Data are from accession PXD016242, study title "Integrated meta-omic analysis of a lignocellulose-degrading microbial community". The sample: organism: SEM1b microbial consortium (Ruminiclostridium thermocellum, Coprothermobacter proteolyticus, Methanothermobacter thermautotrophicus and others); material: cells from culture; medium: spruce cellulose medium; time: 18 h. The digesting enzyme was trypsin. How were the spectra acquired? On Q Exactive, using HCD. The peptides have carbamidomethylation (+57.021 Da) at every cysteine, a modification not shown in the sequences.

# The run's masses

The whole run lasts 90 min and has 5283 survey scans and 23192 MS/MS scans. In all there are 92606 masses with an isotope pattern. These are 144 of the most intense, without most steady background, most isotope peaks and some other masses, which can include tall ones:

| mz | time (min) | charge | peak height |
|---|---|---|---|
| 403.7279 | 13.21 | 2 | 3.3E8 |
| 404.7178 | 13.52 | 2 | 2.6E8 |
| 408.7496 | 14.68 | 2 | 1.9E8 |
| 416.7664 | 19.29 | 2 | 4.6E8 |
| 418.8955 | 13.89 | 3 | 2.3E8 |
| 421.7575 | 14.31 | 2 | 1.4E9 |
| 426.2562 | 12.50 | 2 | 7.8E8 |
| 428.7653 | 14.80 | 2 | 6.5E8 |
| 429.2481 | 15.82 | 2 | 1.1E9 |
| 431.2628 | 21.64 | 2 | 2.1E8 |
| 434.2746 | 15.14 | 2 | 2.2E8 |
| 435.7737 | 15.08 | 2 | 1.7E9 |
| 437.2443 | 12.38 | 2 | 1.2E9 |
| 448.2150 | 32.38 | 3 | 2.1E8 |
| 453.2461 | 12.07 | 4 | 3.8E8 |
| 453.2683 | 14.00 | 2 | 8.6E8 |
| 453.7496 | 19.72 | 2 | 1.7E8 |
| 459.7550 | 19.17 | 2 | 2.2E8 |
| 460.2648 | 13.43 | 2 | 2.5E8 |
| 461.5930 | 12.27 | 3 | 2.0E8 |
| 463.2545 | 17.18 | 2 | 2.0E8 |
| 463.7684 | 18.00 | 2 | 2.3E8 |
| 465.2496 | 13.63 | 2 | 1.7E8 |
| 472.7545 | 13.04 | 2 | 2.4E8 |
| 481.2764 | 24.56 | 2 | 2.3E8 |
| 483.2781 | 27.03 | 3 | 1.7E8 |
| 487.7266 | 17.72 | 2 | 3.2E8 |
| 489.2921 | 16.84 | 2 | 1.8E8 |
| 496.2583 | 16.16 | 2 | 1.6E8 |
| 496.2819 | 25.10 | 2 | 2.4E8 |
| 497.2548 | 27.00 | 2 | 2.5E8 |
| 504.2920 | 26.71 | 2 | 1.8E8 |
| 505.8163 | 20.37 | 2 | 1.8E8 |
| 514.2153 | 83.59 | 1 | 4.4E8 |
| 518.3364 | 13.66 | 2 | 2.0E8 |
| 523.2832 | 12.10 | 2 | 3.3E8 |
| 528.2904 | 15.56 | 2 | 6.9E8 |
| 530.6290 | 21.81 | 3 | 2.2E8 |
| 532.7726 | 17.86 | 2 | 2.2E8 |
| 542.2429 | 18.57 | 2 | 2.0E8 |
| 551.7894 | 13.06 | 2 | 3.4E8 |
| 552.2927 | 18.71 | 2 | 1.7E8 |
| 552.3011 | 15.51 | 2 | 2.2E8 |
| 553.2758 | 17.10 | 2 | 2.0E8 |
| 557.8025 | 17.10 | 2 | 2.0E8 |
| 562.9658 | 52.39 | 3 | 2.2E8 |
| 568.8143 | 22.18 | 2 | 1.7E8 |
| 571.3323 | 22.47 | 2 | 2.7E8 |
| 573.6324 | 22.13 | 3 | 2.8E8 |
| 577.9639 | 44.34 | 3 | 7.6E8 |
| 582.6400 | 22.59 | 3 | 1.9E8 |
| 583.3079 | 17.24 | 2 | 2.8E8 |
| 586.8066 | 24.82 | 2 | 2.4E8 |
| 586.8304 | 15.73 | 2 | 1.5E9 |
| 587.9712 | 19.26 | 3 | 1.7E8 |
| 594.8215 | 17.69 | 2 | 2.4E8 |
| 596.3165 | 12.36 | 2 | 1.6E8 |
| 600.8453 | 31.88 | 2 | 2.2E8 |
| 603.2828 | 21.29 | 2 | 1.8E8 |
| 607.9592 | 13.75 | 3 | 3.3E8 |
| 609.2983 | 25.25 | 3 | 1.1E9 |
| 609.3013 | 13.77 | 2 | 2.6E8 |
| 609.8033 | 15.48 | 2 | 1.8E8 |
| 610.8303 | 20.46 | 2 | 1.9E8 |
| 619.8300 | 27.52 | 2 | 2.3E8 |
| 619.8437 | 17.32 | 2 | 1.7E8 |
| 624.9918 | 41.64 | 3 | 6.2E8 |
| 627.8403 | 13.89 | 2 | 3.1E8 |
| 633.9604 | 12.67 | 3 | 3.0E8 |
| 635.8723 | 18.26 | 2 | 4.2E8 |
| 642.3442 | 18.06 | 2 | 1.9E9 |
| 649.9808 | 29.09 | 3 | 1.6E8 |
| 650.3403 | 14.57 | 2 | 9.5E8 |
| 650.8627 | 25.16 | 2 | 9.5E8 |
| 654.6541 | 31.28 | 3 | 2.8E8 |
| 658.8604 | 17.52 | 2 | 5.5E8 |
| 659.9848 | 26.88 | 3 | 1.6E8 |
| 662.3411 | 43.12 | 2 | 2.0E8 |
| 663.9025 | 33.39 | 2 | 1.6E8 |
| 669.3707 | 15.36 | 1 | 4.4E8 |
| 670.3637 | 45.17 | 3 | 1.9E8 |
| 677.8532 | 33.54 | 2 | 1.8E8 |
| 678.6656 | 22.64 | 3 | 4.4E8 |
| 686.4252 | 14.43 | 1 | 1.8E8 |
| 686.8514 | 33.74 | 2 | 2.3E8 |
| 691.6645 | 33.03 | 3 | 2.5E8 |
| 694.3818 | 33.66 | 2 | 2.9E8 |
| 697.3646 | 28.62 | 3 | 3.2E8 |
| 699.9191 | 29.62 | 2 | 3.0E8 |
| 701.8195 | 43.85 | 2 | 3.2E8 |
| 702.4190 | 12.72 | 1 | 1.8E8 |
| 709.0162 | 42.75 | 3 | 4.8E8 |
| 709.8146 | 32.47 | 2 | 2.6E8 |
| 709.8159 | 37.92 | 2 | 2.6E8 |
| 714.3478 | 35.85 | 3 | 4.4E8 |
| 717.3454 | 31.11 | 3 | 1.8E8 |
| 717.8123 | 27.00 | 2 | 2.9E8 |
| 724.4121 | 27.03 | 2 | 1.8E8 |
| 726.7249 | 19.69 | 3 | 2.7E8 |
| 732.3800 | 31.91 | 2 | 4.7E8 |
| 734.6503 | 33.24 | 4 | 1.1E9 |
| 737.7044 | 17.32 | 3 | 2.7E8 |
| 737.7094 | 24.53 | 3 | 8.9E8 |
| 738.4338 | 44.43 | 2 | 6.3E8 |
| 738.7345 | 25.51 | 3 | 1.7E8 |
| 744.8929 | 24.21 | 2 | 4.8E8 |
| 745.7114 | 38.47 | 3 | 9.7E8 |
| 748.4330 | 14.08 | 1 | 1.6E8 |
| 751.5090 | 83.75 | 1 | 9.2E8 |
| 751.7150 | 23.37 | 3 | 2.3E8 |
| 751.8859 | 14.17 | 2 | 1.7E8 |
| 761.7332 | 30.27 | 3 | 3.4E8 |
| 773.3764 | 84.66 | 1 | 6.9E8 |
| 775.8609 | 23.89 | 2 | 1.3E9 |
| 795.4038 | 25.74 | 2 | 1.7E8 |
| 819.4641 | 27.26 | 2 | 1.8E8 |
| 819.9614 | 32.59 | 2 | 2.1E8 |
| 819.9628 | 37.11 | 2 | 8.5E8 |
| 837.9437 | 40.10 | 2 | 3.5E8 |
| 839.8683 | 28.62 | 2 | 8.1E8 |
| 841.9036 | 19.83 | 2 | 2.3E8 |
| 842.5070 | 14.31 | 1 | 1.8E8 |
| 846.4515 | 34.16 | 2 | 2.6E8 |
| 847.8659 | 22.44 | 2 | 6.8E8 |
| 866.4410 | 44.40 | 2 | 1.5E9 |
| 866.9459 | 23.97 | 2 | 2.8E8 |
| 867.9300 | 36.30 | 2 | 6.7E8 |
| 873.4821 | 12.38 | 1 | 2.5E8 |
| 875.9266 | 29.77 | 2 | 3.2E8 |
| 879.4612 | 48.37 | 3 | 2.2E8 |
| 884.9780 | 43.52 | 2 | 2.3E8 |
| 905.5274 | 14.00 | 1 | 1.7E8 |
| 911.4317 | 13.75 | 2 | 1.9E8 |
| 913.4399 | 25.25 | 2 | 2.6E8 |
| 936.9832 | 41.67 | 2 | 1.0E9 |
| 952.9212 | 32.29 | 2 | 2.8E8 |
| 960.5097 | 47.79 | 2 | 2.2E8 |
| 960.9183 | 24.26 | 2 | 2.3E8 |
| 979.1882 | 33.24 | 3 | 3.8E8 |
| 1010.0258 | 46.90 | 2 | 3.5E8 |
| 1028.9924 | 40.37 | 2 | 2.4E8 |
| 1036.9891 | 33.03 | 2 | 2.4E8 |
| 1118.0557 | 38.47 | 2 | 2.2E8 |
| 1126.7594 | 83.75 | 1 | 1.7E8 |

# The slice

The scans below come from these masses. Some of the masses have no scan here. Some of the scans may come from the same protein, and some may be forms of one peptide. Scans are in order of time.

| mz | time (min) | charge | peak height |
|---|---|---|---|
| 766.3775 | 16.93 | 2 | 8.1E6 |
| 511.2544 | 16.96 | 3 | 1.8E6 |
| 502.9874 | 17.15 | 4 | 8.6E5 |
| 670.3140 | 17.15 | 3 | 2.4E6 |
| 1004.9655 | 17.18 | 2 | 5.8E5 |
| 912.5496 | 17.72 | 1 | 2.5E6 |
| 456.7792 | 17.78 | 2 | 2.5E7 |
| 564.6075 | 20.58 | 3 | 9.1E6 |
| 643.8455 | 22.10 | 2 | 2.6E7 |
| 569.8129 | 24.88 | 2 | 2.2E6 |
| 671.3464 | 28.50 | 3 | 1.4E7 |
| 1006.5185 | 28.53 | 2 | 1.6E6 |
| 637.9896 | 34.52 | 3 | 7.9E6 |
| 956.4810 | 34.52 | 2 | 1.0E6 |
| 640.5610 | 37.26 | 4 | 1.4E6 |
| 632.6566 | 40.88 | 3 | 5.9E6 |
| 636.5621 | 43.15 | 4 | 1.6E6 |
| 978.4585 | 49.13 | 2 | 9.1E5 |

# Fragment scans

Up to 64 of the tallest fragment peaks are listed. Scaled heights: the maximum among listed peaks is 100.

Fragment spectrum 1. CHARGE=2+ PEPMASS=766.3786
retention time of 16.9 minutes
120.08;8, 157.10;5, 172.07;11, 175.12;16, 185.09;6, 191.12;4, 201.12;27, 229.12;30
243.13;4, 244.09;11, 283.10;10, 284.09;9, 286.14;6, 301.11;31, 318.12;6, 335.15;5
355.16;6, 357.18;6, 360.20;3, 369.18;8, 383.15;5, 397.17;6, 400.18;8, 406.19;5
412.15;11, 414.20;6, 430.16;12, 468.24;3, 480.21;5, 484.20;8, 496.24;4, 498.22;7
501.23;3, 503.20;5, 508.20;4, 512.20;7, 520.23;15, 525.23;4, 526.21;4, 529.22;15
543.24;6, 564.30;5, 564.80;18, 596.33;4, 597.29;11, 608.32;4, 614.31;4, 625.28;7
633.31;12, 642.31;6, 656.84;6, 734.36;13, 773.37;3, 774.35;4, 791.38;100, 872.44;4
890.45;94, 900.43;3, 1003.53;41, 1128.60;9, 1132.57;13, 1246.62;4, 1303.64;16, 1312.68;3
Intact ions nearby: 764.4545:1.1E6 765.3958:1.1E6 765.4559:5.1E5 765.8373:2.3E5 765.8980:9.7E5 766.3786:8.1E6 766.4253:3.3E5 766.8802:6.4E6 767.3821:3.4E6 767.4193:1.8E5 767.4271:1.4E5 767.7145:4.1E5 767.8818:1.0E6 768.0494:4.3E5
Top hit: VEGNEIVGTINACR - 99%
Identified fragments:
* 157.10 = internal VG
* 172.07 = internal GN
* 175.12 = y1
* 201.12 = a2
* 229.12 = b2
* 243.13 = internal EI
* 244.09 = internal NE
* 283.10 = internal EGN-H2O
* 286.14 = b3
* 301.11 = internal EGN
* 318.12 = y2-NH3
* 335.15 = y2
* 357.18 = internal NEI
* 383.15 = b4-NH3
* 400.18 = b4
* 406.19 = y3
* 414.20 = internal GNEI
* 430.16 = internal EGNE
* 501.23 = a5
* 503.20 = y4-NH3
* 512.20 = b5-NH3
* 520.23 = y4
* 529.22 = b5
* 614.31 = a6
* 625.28 = b6-NH3
* 633.31 = y5
* 642.31 = b6
* 734.36 = y6
* 773.37 = y7-H2O
* 774.35 = y7-NH3
* 791.38 = y7
* 872.44 = y8-H2O
* 890.45 = y8
* 1003.53 = y9
* 1132.57 = y10
* 1246.62 = y11
* 1303.64 = y12

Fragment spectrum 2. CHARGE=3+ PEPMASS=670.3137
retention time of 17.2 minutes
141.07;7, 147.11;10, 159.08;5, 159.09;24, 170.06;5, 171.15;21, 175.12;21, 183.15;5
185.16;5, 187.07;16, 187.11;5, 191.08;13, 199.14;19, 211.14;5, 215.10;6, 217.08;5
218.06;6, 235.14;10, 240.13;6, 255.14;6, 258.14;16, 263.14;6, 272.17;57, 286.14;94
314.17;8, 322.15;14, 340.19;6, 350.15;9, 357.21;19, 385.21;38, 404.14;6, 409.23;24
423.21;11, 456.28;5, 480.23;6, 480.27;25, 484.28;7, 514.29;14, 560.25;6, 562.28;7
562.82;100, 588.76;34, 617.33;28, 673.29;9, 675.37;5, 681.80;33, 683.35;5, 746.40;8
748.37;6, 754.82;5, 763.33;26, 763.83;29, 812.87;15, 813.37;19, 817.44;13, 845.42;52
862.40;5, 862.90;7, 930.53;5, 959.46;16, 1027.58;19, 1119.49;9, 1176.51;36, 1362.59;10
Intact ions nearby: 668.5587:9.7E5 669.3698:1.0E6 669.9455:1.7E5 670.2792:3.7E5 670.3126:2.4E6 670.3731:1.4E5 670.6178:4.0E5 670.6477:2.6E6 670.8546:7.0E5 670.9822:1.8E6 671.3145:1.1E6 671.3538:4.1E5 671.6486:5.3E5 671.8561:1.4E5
Top hit: ADVVVYWGCNPMHAHPR - 99%
Identified fragments:
* 159.08 = a2
* 159.09 = imm. W
* 171.15 = internal VV-CO
* 175.12 = y1
* 187.07 = b2
* 187.11 = internal DV-CO
* 199.14 = internal VV
* 215.10 = internal DV
* 218.06 = internal GC
* 235.14 = internal VY-CO
* 255.14 = y2-NH3
* 258.14 = a3
* 263.14 = internal VY
* 272.17 = y2
* 286.14 = b3
* 314.17 = internal DVV
* 322.15 = internal YW-CO
* 350.15 = internal YW
* 357.21 = a4
* 385.21 = b4
* 404.14 = internal WGC
* 409.23 = y3
* 423.21 = y7++
* 456.28 = a5
* 480.23 = y8++
* 480.27 = y4
* 484.28 = b5
* 560.25 = y9++
* 588.76 = y10++
* 617.33 = y5
* 673.29 = y11-NH3++
* 681.80 = y11++
* 748.37 = y6
* 754.82 = y12-NH3++
* 763.33 = y12++
* 763.83 = y12++ isotope
* 812.87 = y13++
* 813.37 = y13++ isotope
* 845.42 = y7
* 862.40 = y14++
* 862.90 = y14++ isotope
* 959.46 = y8
* 1119.49 = y9
* 1176.51 = y10
* 1362.59 = y11

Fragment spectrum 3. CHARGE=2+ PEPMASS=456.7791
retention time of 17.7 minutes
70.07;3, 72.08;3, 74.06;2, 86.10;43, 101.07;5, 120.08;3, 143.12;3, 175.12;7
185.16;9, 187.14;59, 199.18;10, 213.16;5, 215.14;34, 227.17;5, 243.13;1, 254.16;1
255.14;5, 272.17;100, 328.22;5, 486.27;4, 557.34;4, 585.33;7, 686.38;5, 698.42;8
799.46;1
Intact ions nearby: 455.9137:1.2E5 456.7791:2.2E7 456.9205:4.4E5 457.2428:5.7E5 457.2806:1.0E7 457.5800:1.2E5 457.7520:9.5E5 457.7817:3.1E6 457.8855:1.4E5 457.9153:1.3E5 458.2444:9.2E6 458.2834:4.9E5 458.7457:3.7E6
Top hit: TLIVVDPR - 99%
Identified fragments:
* 70.07 = imm. P
* 72.08 = imm. V
* 74.06 = a1
* 86.10 = imm. L/I
* 175.12 = y1
* 185.16 = internal IV-CO
* 187.14 = a2
* 199.18 = internal LI-CO
* 213.16 = internal IV
* 215.14 = b2
* 227.17 = internal LI
* 254.16 = y2-H2O
* 255.14 = y2-NH3
* 272.17 = y2
* 328.22 = b3
* 486.27 = y4
* 585.33 = y5
* 698.42 = y6

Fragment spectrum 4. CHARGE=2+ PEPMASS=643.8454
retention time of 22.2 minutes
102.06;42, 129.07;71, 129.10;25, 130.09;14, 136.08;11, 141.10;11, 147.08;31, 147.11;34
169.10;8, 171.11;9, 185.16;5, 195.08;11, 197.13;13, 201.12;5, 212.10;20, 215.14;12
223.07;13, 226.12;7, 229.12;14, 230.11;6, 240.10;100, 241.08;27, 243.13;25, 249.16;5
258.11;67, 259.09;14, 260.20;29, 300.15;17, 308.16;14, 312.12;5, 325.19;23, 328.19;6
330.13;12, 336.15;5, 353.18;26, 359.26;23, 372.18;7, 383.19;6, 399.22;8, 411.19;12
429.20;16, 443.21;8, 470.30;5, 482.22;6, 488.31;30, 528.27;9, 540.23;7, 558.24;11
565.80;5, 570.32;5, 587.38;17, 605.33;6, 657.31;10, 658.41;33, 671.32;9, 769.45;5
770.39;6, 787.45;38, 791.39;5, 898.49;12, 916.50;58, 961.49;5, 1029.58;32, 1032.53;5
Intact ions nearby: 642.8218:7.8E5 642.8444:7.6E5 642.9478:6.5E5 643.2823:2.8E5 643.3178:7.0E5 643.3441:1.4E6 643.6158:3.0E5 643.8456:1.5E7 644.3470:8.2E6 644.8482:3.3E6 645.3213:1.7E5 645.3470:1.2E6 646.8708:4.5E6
Top hit: EQIEEAVEVLK - 99%
Identified fragments:
* 102.06 = a1
* 129.10 = y1-H2O
* 130.09 = y1-NH3
* 147.11 = y1
* 171.11 = internal AV
* 201.12 = internal VE-CO
* 215.14 = internal IE-CO
* 229.12 = internal VE
* 230.11 = a2
* 240.10 = b2-H2O
* 241.08 = b2-NH3
* 243.13 = internal IE
* 258.11 = b2
* 259.09 = internal EE
* 260.20 = y2
* 300.15 = internal EAV
* 312.12 = internal EEA-H2O
* 328.19 = internal VEV
* 330.13 = internal EEA
* 353.18 = b3-H2O
* 359.26 = y3
* 372.18 = internal IEE
* 399.22 = internal AVEV
* 429.20 = internal EEAV
* 443.21 = internal IEEA
* 470.30 = y4-H2O
* 482.22 = b4-H2O
* 488.31 = y4
* 570.32 = y10-H2O++
* 587.38 = y5
* 658.41 = y6
* 769.45 = y7-H2O
* 787.45 = y7
* 898.49 = y8-H2O
* 916.50 = y8
* 1029.58 = y9
Another precursor seems to contribute: GVPAGLGEPVFDK [z=2] - b4 325.19, y5 605.33, y7 791.39, y9 961.49, y10 1032.53

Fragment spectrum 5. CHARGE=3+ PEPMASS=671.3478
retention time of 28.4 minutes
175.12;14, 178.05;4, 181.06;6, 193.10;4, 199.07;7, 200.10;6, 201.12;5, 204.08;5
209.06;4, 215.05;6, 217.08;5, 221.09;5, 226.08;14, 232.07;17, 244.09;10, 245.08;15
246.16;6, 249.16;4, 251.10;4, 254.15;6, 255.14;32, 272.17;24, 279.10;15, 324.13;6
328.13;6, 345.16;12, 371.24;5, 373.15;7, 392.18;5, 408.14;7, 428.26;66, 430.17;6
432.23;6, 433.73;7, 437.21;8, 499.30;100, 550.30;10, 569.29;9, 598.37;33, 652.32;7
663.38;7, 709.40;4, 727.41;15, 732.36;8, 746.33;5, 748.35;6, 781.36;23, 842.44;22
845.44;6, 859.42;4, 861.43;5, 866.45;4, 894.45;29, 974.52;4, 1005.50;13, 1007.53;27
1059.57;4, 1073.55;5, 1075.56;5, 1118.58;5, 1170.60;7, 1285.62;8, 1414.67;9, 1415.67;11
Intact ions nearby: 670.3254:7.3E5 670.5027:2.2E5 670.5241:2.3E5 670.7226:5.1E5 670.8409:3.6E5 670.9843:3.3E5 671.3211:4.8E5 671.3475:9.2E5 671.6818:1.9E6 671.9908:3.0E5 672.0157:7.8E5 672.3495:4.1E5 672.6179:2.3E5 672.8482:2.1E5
Top hit: ACLLGHEILYDEVAGVPR - 99%
Identified fragments:
* 175.12 = y1
* 204.08 = a2
* 217.08 = internal DE-CO
* 232.07 = b2
* 245.08 = internal DE
* 251.10 = internal YD-CO
* 254.15 = internal GVP
* 255.14 = y2-NH3
* 272.17 = y2
* 279.10 = internal YD
* 324.13 = internal GHE
* 345.16 = b3
* 371.24 = y3
* 392.18 = internal LYD
* 408.14 = internal YDE
* 428.26 = y4
* 437.21 = internal LGHE
* 499.30 = y5
* 598.37 = y6
* 652.32 = b6
* 709.40 = y7-H2O
* 727.41 = y7
* 781.36 = b7
* 842.44 = y8
* 866.45 = a8
* 894.45 = b8
* 1005.50 = y9
* 1007.53 = b9
* 1118.58 = y10
* 1170.60 = b10
* 1285.62 = b11
* 1414.67 = b12
* 1415.67 = b12 isotope

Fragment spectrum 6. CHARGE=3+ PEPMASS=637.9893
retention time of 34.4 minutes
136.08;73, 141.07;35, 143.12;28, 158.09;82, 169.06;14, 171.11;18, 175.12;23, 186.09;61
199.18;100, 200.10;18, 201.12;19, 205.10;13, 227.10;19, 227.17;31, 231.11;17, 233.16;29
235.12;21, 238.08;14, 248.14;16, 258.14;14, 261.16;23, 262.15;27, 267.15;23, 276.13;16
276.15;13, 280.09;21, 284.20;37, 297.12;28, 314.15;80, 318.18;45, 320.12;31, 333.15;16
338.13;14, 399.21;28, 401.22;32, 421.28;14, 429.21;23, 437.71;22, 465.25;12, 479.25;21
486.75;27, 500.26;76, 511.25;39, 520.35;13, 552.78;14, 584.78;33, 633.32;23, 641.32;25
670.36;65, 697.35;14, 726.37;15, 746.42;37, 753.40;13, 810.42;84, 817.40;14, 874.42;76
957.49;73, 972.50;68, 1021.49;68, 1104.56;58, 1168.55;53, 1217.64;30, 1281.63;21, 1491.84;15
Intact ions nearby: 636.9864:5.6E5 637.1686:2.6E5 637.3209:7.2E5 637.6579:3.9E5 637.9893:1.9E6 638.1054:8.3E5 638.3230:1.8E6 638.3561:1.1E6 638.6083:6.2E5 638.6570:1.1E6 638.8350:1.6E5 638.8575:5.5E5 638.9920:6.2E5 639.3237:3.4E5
Top hit: NAQFGILFFGM(ox)GITHSR - 99%
Identified fragments:
* 143.12 = internal GI-CO
* 158.09 = a2
* 169.06 = b2-NH3
* 171.11 = internal GI
* 175.12 = y1
* 186.09 = b2
* 199.18 = internal IL-CO
* 200.10 = internal AQ
* 205.10 = internal FG
* 227.17 = internal IL
* 233.16 = internal LF-CO
* 248.14 = internal QF-CO
* 261.16 = internal LF
* 262.15 = y2
* 276.13 = internal QF
* 284.20 = internal GIL
* 297.12 = b3-NH3
* 314.15 = b3
* 318.18 = internal FGI
* 333.15 = internal QFG
* 399.21 = y3
* 437.71 = y8++
* 465.25 = internal LFFG
* 479.25 = y9-CH4SO++
* 500.26 = y4
* 511.25 = y9++
* 552.78 = y10-CH4SO++
* 584.78 = y10++
* 641.32 = y11++
* 670.36 = y6
* 726.37 = y13++
* 753.40 = y7-CH4SO
* 810.42 = y8-CH4SO
* 817.40 = y7
* 874.42 = y8
* 957.49 = y9-CH4SO
* 1021.49 = y9
* 1104.56 = y10-CH4SO
* 1168.55 = y10
* 1217.64 = y11-CH4SO
* 1281.63 = y11

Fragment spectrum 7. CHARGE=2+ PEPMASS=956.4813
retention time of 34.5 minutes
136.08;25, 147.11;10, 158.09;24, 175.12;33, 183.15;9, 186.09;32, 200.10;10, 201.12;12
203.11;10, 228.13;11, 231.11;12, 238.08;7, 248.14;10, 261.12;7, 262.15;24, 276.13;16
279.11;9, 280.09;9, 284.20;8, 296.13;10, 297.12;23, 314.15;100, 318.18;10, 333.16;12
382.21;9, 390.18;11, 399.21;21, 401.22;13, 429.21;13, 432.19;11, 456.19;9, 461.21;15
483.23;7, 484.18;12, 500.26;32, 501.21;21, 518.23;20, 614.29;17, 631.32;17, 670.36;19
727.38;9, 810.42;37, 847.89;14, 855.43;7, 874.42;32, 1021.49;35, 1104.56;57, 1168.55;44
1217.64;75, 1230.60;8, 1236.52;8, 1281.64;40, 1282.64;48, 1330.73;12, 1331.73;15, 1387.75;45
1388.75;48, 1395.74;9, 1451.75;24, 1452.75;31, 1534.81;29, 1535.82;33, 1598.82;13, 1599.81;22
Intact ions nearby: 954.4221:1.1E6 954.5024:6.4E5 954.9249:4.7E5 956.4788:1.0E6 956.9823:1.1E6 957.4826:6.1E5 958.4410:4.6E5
The same neutral mass as scan 6, in a different charge state and at about the same time. Shared peaks include scan 6's y2, y3, y4, y6, y8, y9, y10 and y11.
Top hit: NAQFGILFFGM(ox)GITHSR - 99%
Identified fragments:
* 158.09 = a2
* 175.12 = y1
* 186.09 = b2
* 200.10 = internal AQ
* 248.14 = internal QF-CO
* 262.15 = y2
* 276.13 = internal QF
* 284.20 = internal GIL
* 296.13 = b3-H2O
* 297.12 = b3-NH3
* 314.15 = b3
* 318.18 = internal FGI
* 333.16 = internal QFG
* 399.21 = y3
* 461.21 = b4
* 483.23 = y4-NH3
* 500.26 = y4
* 501.21 = b5-NH3
* 518.23 = b5
* 614.29 = b6-NH3
* 631.32 = b6
* 670.36 = y6
* 727.38 = b7-NH3
* 810.42 = y8-CH4SO
* 874.42 = y8
* 1021.49 = y9
* 1104.56 = y10-CH4SO
* 1168.55 = y10
* 1217.64 = y11-CH4SO
* 1281.64 = y11
* 1282.64 = y11 isotope
* 1330.73 = y12-CH4SO
* 1331.73 = y12-CH4SO isotope
* 1387.75 = y13-CH4SO
* 1388.75 = y13-CH4SO isotope
* 1451.75 = y13
* 1452.75 = y13 isotope
* 1534.81 = y14-CH4SO
* 1535.82 = y14-CH4SO isotope
* 1598.82 = y14
* 1599.81 = y14 isotope

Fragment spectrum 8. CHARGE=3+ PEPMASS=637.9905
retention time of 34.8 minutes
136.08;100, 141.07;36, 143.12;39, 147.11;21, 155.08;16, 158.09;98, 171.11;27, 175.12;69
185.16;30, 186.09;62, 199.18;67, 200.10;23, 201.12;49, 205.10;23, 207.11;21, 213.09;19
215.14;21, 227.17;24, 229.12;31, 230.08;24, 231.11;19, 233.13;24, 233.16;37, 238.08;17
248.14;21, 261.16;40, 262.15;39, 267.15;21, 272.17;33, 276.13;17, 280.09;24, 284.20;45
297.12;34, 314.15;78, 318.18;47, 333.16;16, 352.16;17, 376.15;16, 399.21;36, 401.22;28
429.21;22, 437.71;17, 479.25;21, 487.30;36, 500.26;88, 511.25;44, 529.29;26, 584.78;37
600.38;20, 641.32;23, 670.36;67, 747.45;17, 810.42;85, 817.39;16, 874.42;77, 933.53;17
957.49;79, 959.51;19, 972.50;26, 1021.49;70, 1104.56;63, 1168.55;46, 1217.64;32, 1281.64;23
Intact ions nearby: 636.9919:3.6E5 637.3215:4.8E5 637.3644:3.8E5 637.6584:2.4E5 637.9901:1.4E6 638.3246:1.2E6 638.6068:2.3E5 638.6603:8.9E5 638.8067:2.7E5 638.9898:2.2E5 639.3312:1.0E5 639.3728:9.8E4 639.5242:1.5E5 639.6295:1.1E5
Same neutral mass as scan 7, in a different charge state and at about the same time. Recurring here: that scan's y2, y3, y4, y6, y8, y9, y10 and y11.
Top hit: NAQFGILFFGM(ox)GITHSR - 99%
Identified fragments:
* 158.09 = a2
* 175.12 = y1
* 186.09 = b2
* 262.15 = y2
* 284.20 = internal GIL
* 297.12 = b3-NH3
* 314.15 = b3
* 318.18 = internal FGI
* 333.16 = internal QFG
* 352.16 = internal FFG
* 399.21 = y3
* 437.71 = y8++
* 479.25 = y9-CH4SO++
* 500.26 = y4
* 511.25 = y9++
* 584.78 = y10++
* 641.32 = y11++
* 670.36 = y6
* 810.42 = y8-CH4SO
* 817.39 = y7
* 874.42 = y8
* 957.49 = y9-CH4SO
* 1021.49 = y9
* 1104.56 = y10-CH4SO
* 1168.55 = y10
* 1217.64 = y11-CH4SO
* 1281.64 = y11

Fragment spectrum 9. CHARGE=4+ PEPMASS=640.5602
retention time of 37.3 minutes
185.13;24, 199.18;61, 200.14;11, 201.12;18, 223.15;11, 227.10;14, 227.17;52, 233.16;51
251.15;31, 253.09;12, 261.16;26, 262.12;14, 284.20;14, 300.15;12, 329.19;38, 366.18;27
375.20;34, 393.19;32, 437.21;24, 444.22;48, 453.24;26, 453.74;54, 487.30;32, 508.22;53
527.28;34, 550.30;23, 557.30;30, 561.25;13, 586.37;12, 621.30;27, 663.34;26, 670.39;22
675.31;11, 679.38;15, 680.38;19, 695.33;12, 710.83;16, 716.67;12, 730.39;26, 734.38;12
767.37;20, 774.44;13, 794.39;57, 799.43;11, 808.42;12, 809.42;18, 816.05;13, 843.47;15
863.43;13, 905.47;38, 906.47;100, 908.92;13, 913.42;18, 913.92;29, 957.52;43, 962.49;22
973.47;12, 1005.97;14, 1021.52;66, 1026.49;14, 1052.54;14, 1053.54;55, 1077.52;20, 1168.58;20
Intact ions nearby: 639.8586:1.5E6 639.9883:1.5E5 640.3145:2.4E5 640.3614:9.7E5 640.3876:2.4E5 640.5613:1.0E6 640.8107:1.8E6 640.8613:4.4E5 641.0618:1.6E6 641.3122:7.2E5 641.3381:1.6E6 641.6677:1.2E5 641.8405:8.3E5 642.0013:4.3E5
Top hit: LADIHLQLDFDHDYELLDAM(ox)R - 95%
Identified fragments:
* 185.13 = b2
* 300.15 = b3
* 329.19 = y3-CH4SO
* 393.19 = y3
* 444.22 = y4-CH4SO
* 508.22 = y4
* 550.30 = b5
* 557.30 = y5-CH4SO
* 621.30 = y5
* 670.39 = y6-CH4SO
* 734.38 = y6
* 767.37 = b13++
* 799.43 = y7-CH4SO
* 816.05 = y20+++
* 863.43 = y7
* 913.42 = b15++
* 913.92 = b15++ isotope
* 962.49 = y8-CH4SO
* 1026.49 = y8
* 1077.52 = y9-CH4SO
Another precursor seems to contribute: IFNLMEM(ox)VIR [z=2] - b2 261.16, b3 375.20, y5 663.34, y6 794.39, y8 1021.52, y9 1168.58

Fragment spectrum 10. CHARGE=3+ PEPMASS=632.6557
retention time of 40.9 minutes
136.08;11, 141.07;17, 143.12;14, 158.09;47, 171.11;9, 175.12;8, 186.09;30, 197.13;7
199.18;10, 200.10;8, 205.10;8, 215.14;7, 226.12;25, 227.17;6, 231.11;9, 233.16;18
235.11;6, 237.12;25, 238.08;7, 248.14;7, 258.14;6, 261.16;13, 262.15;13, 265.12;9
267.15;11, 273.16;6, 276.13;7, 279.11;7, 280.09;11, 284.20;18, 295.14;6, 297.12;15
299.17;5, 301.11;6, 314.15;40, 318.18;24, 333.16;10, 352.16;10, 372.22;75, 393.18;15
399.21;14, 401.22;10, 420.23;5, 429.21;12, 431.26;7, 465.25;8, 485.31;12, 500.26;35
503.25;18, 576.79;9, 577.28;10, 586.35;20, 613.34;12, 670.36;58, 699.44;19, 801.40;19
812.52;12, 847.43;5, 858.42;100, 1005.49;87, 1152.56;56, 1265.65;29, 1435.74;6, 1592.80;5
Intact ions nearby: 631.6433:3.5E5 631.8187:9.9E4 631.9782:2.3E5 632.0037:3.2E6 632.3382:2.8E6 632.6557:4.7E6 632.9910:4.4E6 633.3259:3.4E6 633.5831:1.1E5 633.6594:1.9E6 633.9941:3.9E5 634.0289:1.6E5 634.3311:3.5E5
Against scan 6, this peptide measures about 16.00 Da lighter. Recurring here: scan 6's b2, b3, y1, y2, y3, y4 and y6. Moved by the same mass, divided by the ion's charge: that scan's y7 to 801.40, y8 to 858.42, y9 to 1005.49, y9++ to 503.25, y10 to 1152.56.
Top hit: NAQFGILFFGMGITHSR - 99%
Identified fragments:
* 143.12 = internal GI-CO
* 158.09 = a2
* 171.11 = internal GI
* 175.12 = y1
* 186.09 = b2
* 197.13 = internal IT-H2O
* 199.18 = internal IL-CO
* 200.10 = internal AQ
* 205.10 = internal FG
* 215.14 = internal IT
* 227.17 = internal IL
* 233.16 = internal LF-CO
* 248.14 = internal QF-CO
* 261.16 = internal LF
* 262.15 = y2
* 267.15 = internal FF-CO
* 276.13 = internal QF
* 284.20 = internal GIL
* 295.14 = internal FF
* 297.12 = b3-NH3
* 314.15 = b3
* 318.18 = internal FGI
* 333.16 = internal QFG
* 352.16 = internal FFG
* 399.21 = y3
* 431.26 = internal FGIL
* 465.25 = internal LFFG
* 500.26 = y4
* 503.25 = y9++
* 576.79 = y10++
* 577.28 = y10++ isotope
* 613.34 = y5
* 670.36 = y6
* 801.40 = y7
* 847.43 = y15-NH3++
* 858.42 = y8
* 1005.49 = y9
* 1152.56 = y10
* 1265.65 = y11
* 1435.74 = y13
Another precursor seems to contribute: TYQLGQDFEILTLPQK [z=3] - b2 265.12, y3 372.22, b3 393.18, y4 485.31, y5 586.35, y6 699.44, y7 812.52

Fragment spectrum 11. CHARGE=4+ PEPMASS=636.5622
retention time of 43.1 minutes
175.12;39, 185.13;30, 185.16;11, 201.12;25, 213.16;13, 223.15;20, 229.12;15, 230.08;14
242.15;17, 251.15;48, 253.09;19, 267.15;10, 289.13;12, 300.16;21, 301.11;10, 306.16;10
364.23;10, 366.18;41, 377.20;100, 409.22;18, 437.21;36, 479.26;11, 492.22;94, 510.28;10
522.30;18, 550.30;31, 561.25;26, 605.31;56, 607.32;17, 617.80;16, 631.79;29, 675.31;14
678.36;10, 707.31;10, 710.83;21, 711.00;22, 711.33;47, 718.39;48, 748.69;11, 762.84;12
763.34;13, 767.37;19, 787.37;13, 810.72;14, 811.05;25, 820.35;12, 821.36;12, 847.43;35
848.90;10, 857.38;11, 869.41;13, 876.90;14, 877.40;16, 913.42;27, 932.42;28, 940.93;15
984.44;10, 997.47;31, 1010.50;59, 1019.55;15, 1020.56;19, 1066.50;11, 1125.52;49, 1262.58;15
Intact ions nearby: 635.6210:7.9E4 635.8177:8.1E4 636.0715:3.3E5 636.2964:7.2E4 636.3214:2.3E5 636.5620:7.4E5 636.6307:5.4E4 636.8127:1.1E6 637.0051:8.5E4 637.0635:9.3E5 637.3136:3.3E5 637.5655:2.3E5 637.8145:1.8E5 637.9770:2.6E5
Against scan 9, the neutral mass is about 15.99 Da lighter. Shared peaks include that scan's b2, b3, b5, b13++ and b15++. Moved by the same mass: scan 9's y3 to 377.20, y4 to 492.22, y5 to 605.31, y6 to 718.39, y7 to 847.43.
Top hit: LADIHLQLDFDHDYELLDAMR - 99%
Identified fragments:
* 175.12 = y1
* 185.13 = b2
* 201.12 = internal DI-CO
* 223.15 = internal IH-CO
* 229.12 = internal DI
* 242.15 = internal LQ
* 251.15 = internal IH
* 253.09 = internal DH
* 289.13 = y2-NH3
* 300.16 = b3
* 306.16 = y2
* 364.23 = internal IHL
* 366.18 = internal DIH
* 377.20 = y3
* 437.21 = internal ADIH
* 479.26 = internal DIHL
* 492.22 = y4
* 510.28 = b9++
* 522.30 = a5
* 550.30 = b5
* 605.31 = y5
* 631.79 = y10++
* 711.00 = y17+++
* 711.33 = y17+++ isotope
* 718.39 = y6
* 748.69 = y18+++
* 762.84 = y12++
* 763.34 = y12++ isotope
* 767.37 = b13++
* 810.72 = y20+++
* 811.05 = y20+++ isotope
* 820.35 = y13++
* 847.43 = y7
* 848.90 = b14++
* 876.90 = y14++
* 877.40 = y14++ isotope
* 913.42 = b15++
* 932.42 = y15-NH3++
* 940.93 = y15++
* 997.47 = y16++
* 1010.50 = y8
* 1019.55 = b9
* 1020.56 = b9 isotope
* 1125.52 = y9
* 1262.58 = y10

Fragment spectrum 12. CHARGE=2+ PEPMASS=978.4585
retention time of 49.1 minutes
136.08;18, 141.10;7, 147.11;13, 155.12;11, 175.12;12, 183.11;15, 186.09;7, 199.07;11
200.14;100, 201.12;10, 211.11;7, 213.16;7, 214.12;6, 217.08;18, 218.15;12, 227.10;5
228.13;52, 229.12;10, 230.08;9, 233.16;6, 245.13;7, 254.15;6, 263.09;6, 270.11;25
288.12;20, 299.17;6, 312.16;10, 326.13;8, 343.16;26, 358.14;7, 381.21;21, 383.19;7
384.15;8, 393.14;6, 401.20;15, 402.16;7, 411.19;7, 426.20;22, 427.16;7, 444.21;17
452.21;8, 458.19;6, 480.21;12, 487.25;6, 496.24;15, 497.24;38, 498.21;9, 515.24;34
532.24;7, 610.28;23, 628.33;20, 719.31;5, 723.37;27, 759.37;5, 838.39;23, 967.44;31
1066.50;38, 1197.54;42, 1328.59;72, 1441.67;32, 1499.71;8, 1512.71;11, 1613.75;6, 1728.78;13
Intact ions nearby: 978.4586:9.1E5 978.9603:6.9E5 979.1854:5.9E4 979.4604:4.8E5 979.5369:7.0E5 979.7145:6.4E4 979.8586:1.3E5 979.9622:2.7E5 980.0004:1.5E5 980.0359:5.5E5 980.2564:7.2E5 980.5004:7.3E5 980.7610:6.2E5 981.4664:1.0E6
Top hit: NIDTAIMMVEDLNDYAK - 99%
Identified fragments:
* 136.08 = imm. Y
* 147.11 = y1
* 199.07 = internal DT-H2O
* 200.14 = a2
* 201.12 = y2-NH3
* 211.11 = b2-NH3
* 217.08 = internal DT
* 218.15 = y2
* 228.13 = b2
* 229.12 = internal ID
* 230.08 = internal ND
* 245.13 = internal IM
* 263.09 = internal MM
* 270.11 = internal DTA-H2O
* 288.12 = internal DTA
* 326.13 = b3-NH3
* 343.16 = b3
* 381.21 = y3
* 393.14 = internal NDY
* 401.20 = internal IDTA
* 426.20 = b4-H2O
* 444.21 = b4
* 458.19 = internal DLND
* 487.25 = a5
* 496.24 = y4
* 497.24 = b5-H2O
* 498.21 = b5-NH3
* 515.24 = b5
* 610.28 = y5
* 628.33 = b6
* 723.37 = y6
* 759.37 = b7
* 838.39 = y7
* 967.44 = y8
* 1066.50 = y9
* 1197.54 = y10
* 1328.59 = y11
* 1441.67 = y12
* 1512.71 = y13
* 1613.75 = y14
* 1728.78 = y15

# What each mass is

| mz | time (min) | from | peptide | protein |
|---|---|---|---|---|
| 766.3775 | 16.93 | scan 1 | VEGNEIVGTINACR | a variant or close relative of Formylmethanofuran dehydrogenase subunit B (A0A842YQB5) |
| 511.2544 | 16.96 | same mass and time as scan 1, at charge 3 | VEGNEIVGTINACR | a variant or close relative of Formylmethanofuran dehydrogenase subunit B (A0A842YQB5) |
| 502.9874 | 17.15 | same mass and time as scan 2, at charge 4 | ADVVVYWGCNPMHAHPR | Formylmethanofuran dehydrogenase subunit B (A0A842YQB5) |
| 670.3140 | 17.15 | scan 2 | ADVVVYWGCNPMHAHPR | Formylmethanofuran dehydrogenase subunit B (A0A842YQB5) |
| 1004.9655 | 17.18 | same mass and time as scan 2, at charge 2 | ADVVVYWGCNPMHAHPR | Formylmethanofuran dehydrogenase subunit B (A0A842YQB5) |
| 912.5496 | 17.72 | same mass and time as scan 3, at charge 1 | TLIVVDPR | Formylmethanofuran dehydrogenase subunit B (A0A842YQB5) |
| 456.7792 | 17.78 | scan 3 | TLIVVDPR | Formylmethanofuran dehydrogenase subunit B (A0A842YQB5) |
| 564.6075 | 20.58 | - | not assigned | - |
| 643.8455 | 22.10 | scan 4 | EQIEEAVEVLK | Formylmethanofuran dehydrogenase subunit B (A0A842YQB5) |
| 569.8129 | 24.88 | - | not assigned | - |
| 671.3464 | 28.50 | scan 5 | ACLLGHEILYDEVAGVPR | a variant or close relative of Formylmethanofuran dehydrogenase subunit B (A0A842YQB5) |
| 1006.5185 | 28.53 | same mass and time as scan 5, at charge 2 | ACLLGHEILYDEVAGVPR | a variant or close relative of Formylmethanofuran dehydrogenase subunit B (A0A842YQB5) |
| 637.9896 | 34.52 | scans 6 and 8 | NAQFGILFFGM(ox)GITHSR | Formylmethanofuran dehydrogenase subunit B (A0A842YQB5) |
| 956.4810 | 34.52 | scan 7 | NAQFGILFFGM(ox)GITHSR | Formylmethanofuran dehydrogenase subunit B (A0A842YQB5) |
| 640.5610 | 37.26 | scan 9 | LADIHLQLDFDHDYELLDAM(ox)R | Formylmethanofuran dehydrogenase subunit B (A0A842YQB5) |
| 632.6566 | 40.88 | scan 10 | NAQFGILFFGMGITHSR | Formylmethanofuran dehydrogenase subunit B (A0A842YQB5) |
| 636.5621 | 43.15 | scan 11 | LADIHLQLDFDHDYELLDAMR | Formylmethanofuran dehydrogenase subunit B (A0A842YQB5) |
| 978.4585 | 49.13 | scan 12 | NIDTAIMMVEDLNDYAK | Formylmethanofuran dehydrogenase subunit B (A0A842YQB5) |

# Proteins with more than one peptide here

- Scans 1, 2, 3, 4, 5, 6, 7, 8, 9, 10, 11 and 12: 8 peptides of Formylmethanofuran dehydrogenase subunit B (DNK57_03445, A0A842YQB5, Methanothermobacter thermautotrophicus) or of its close relatives.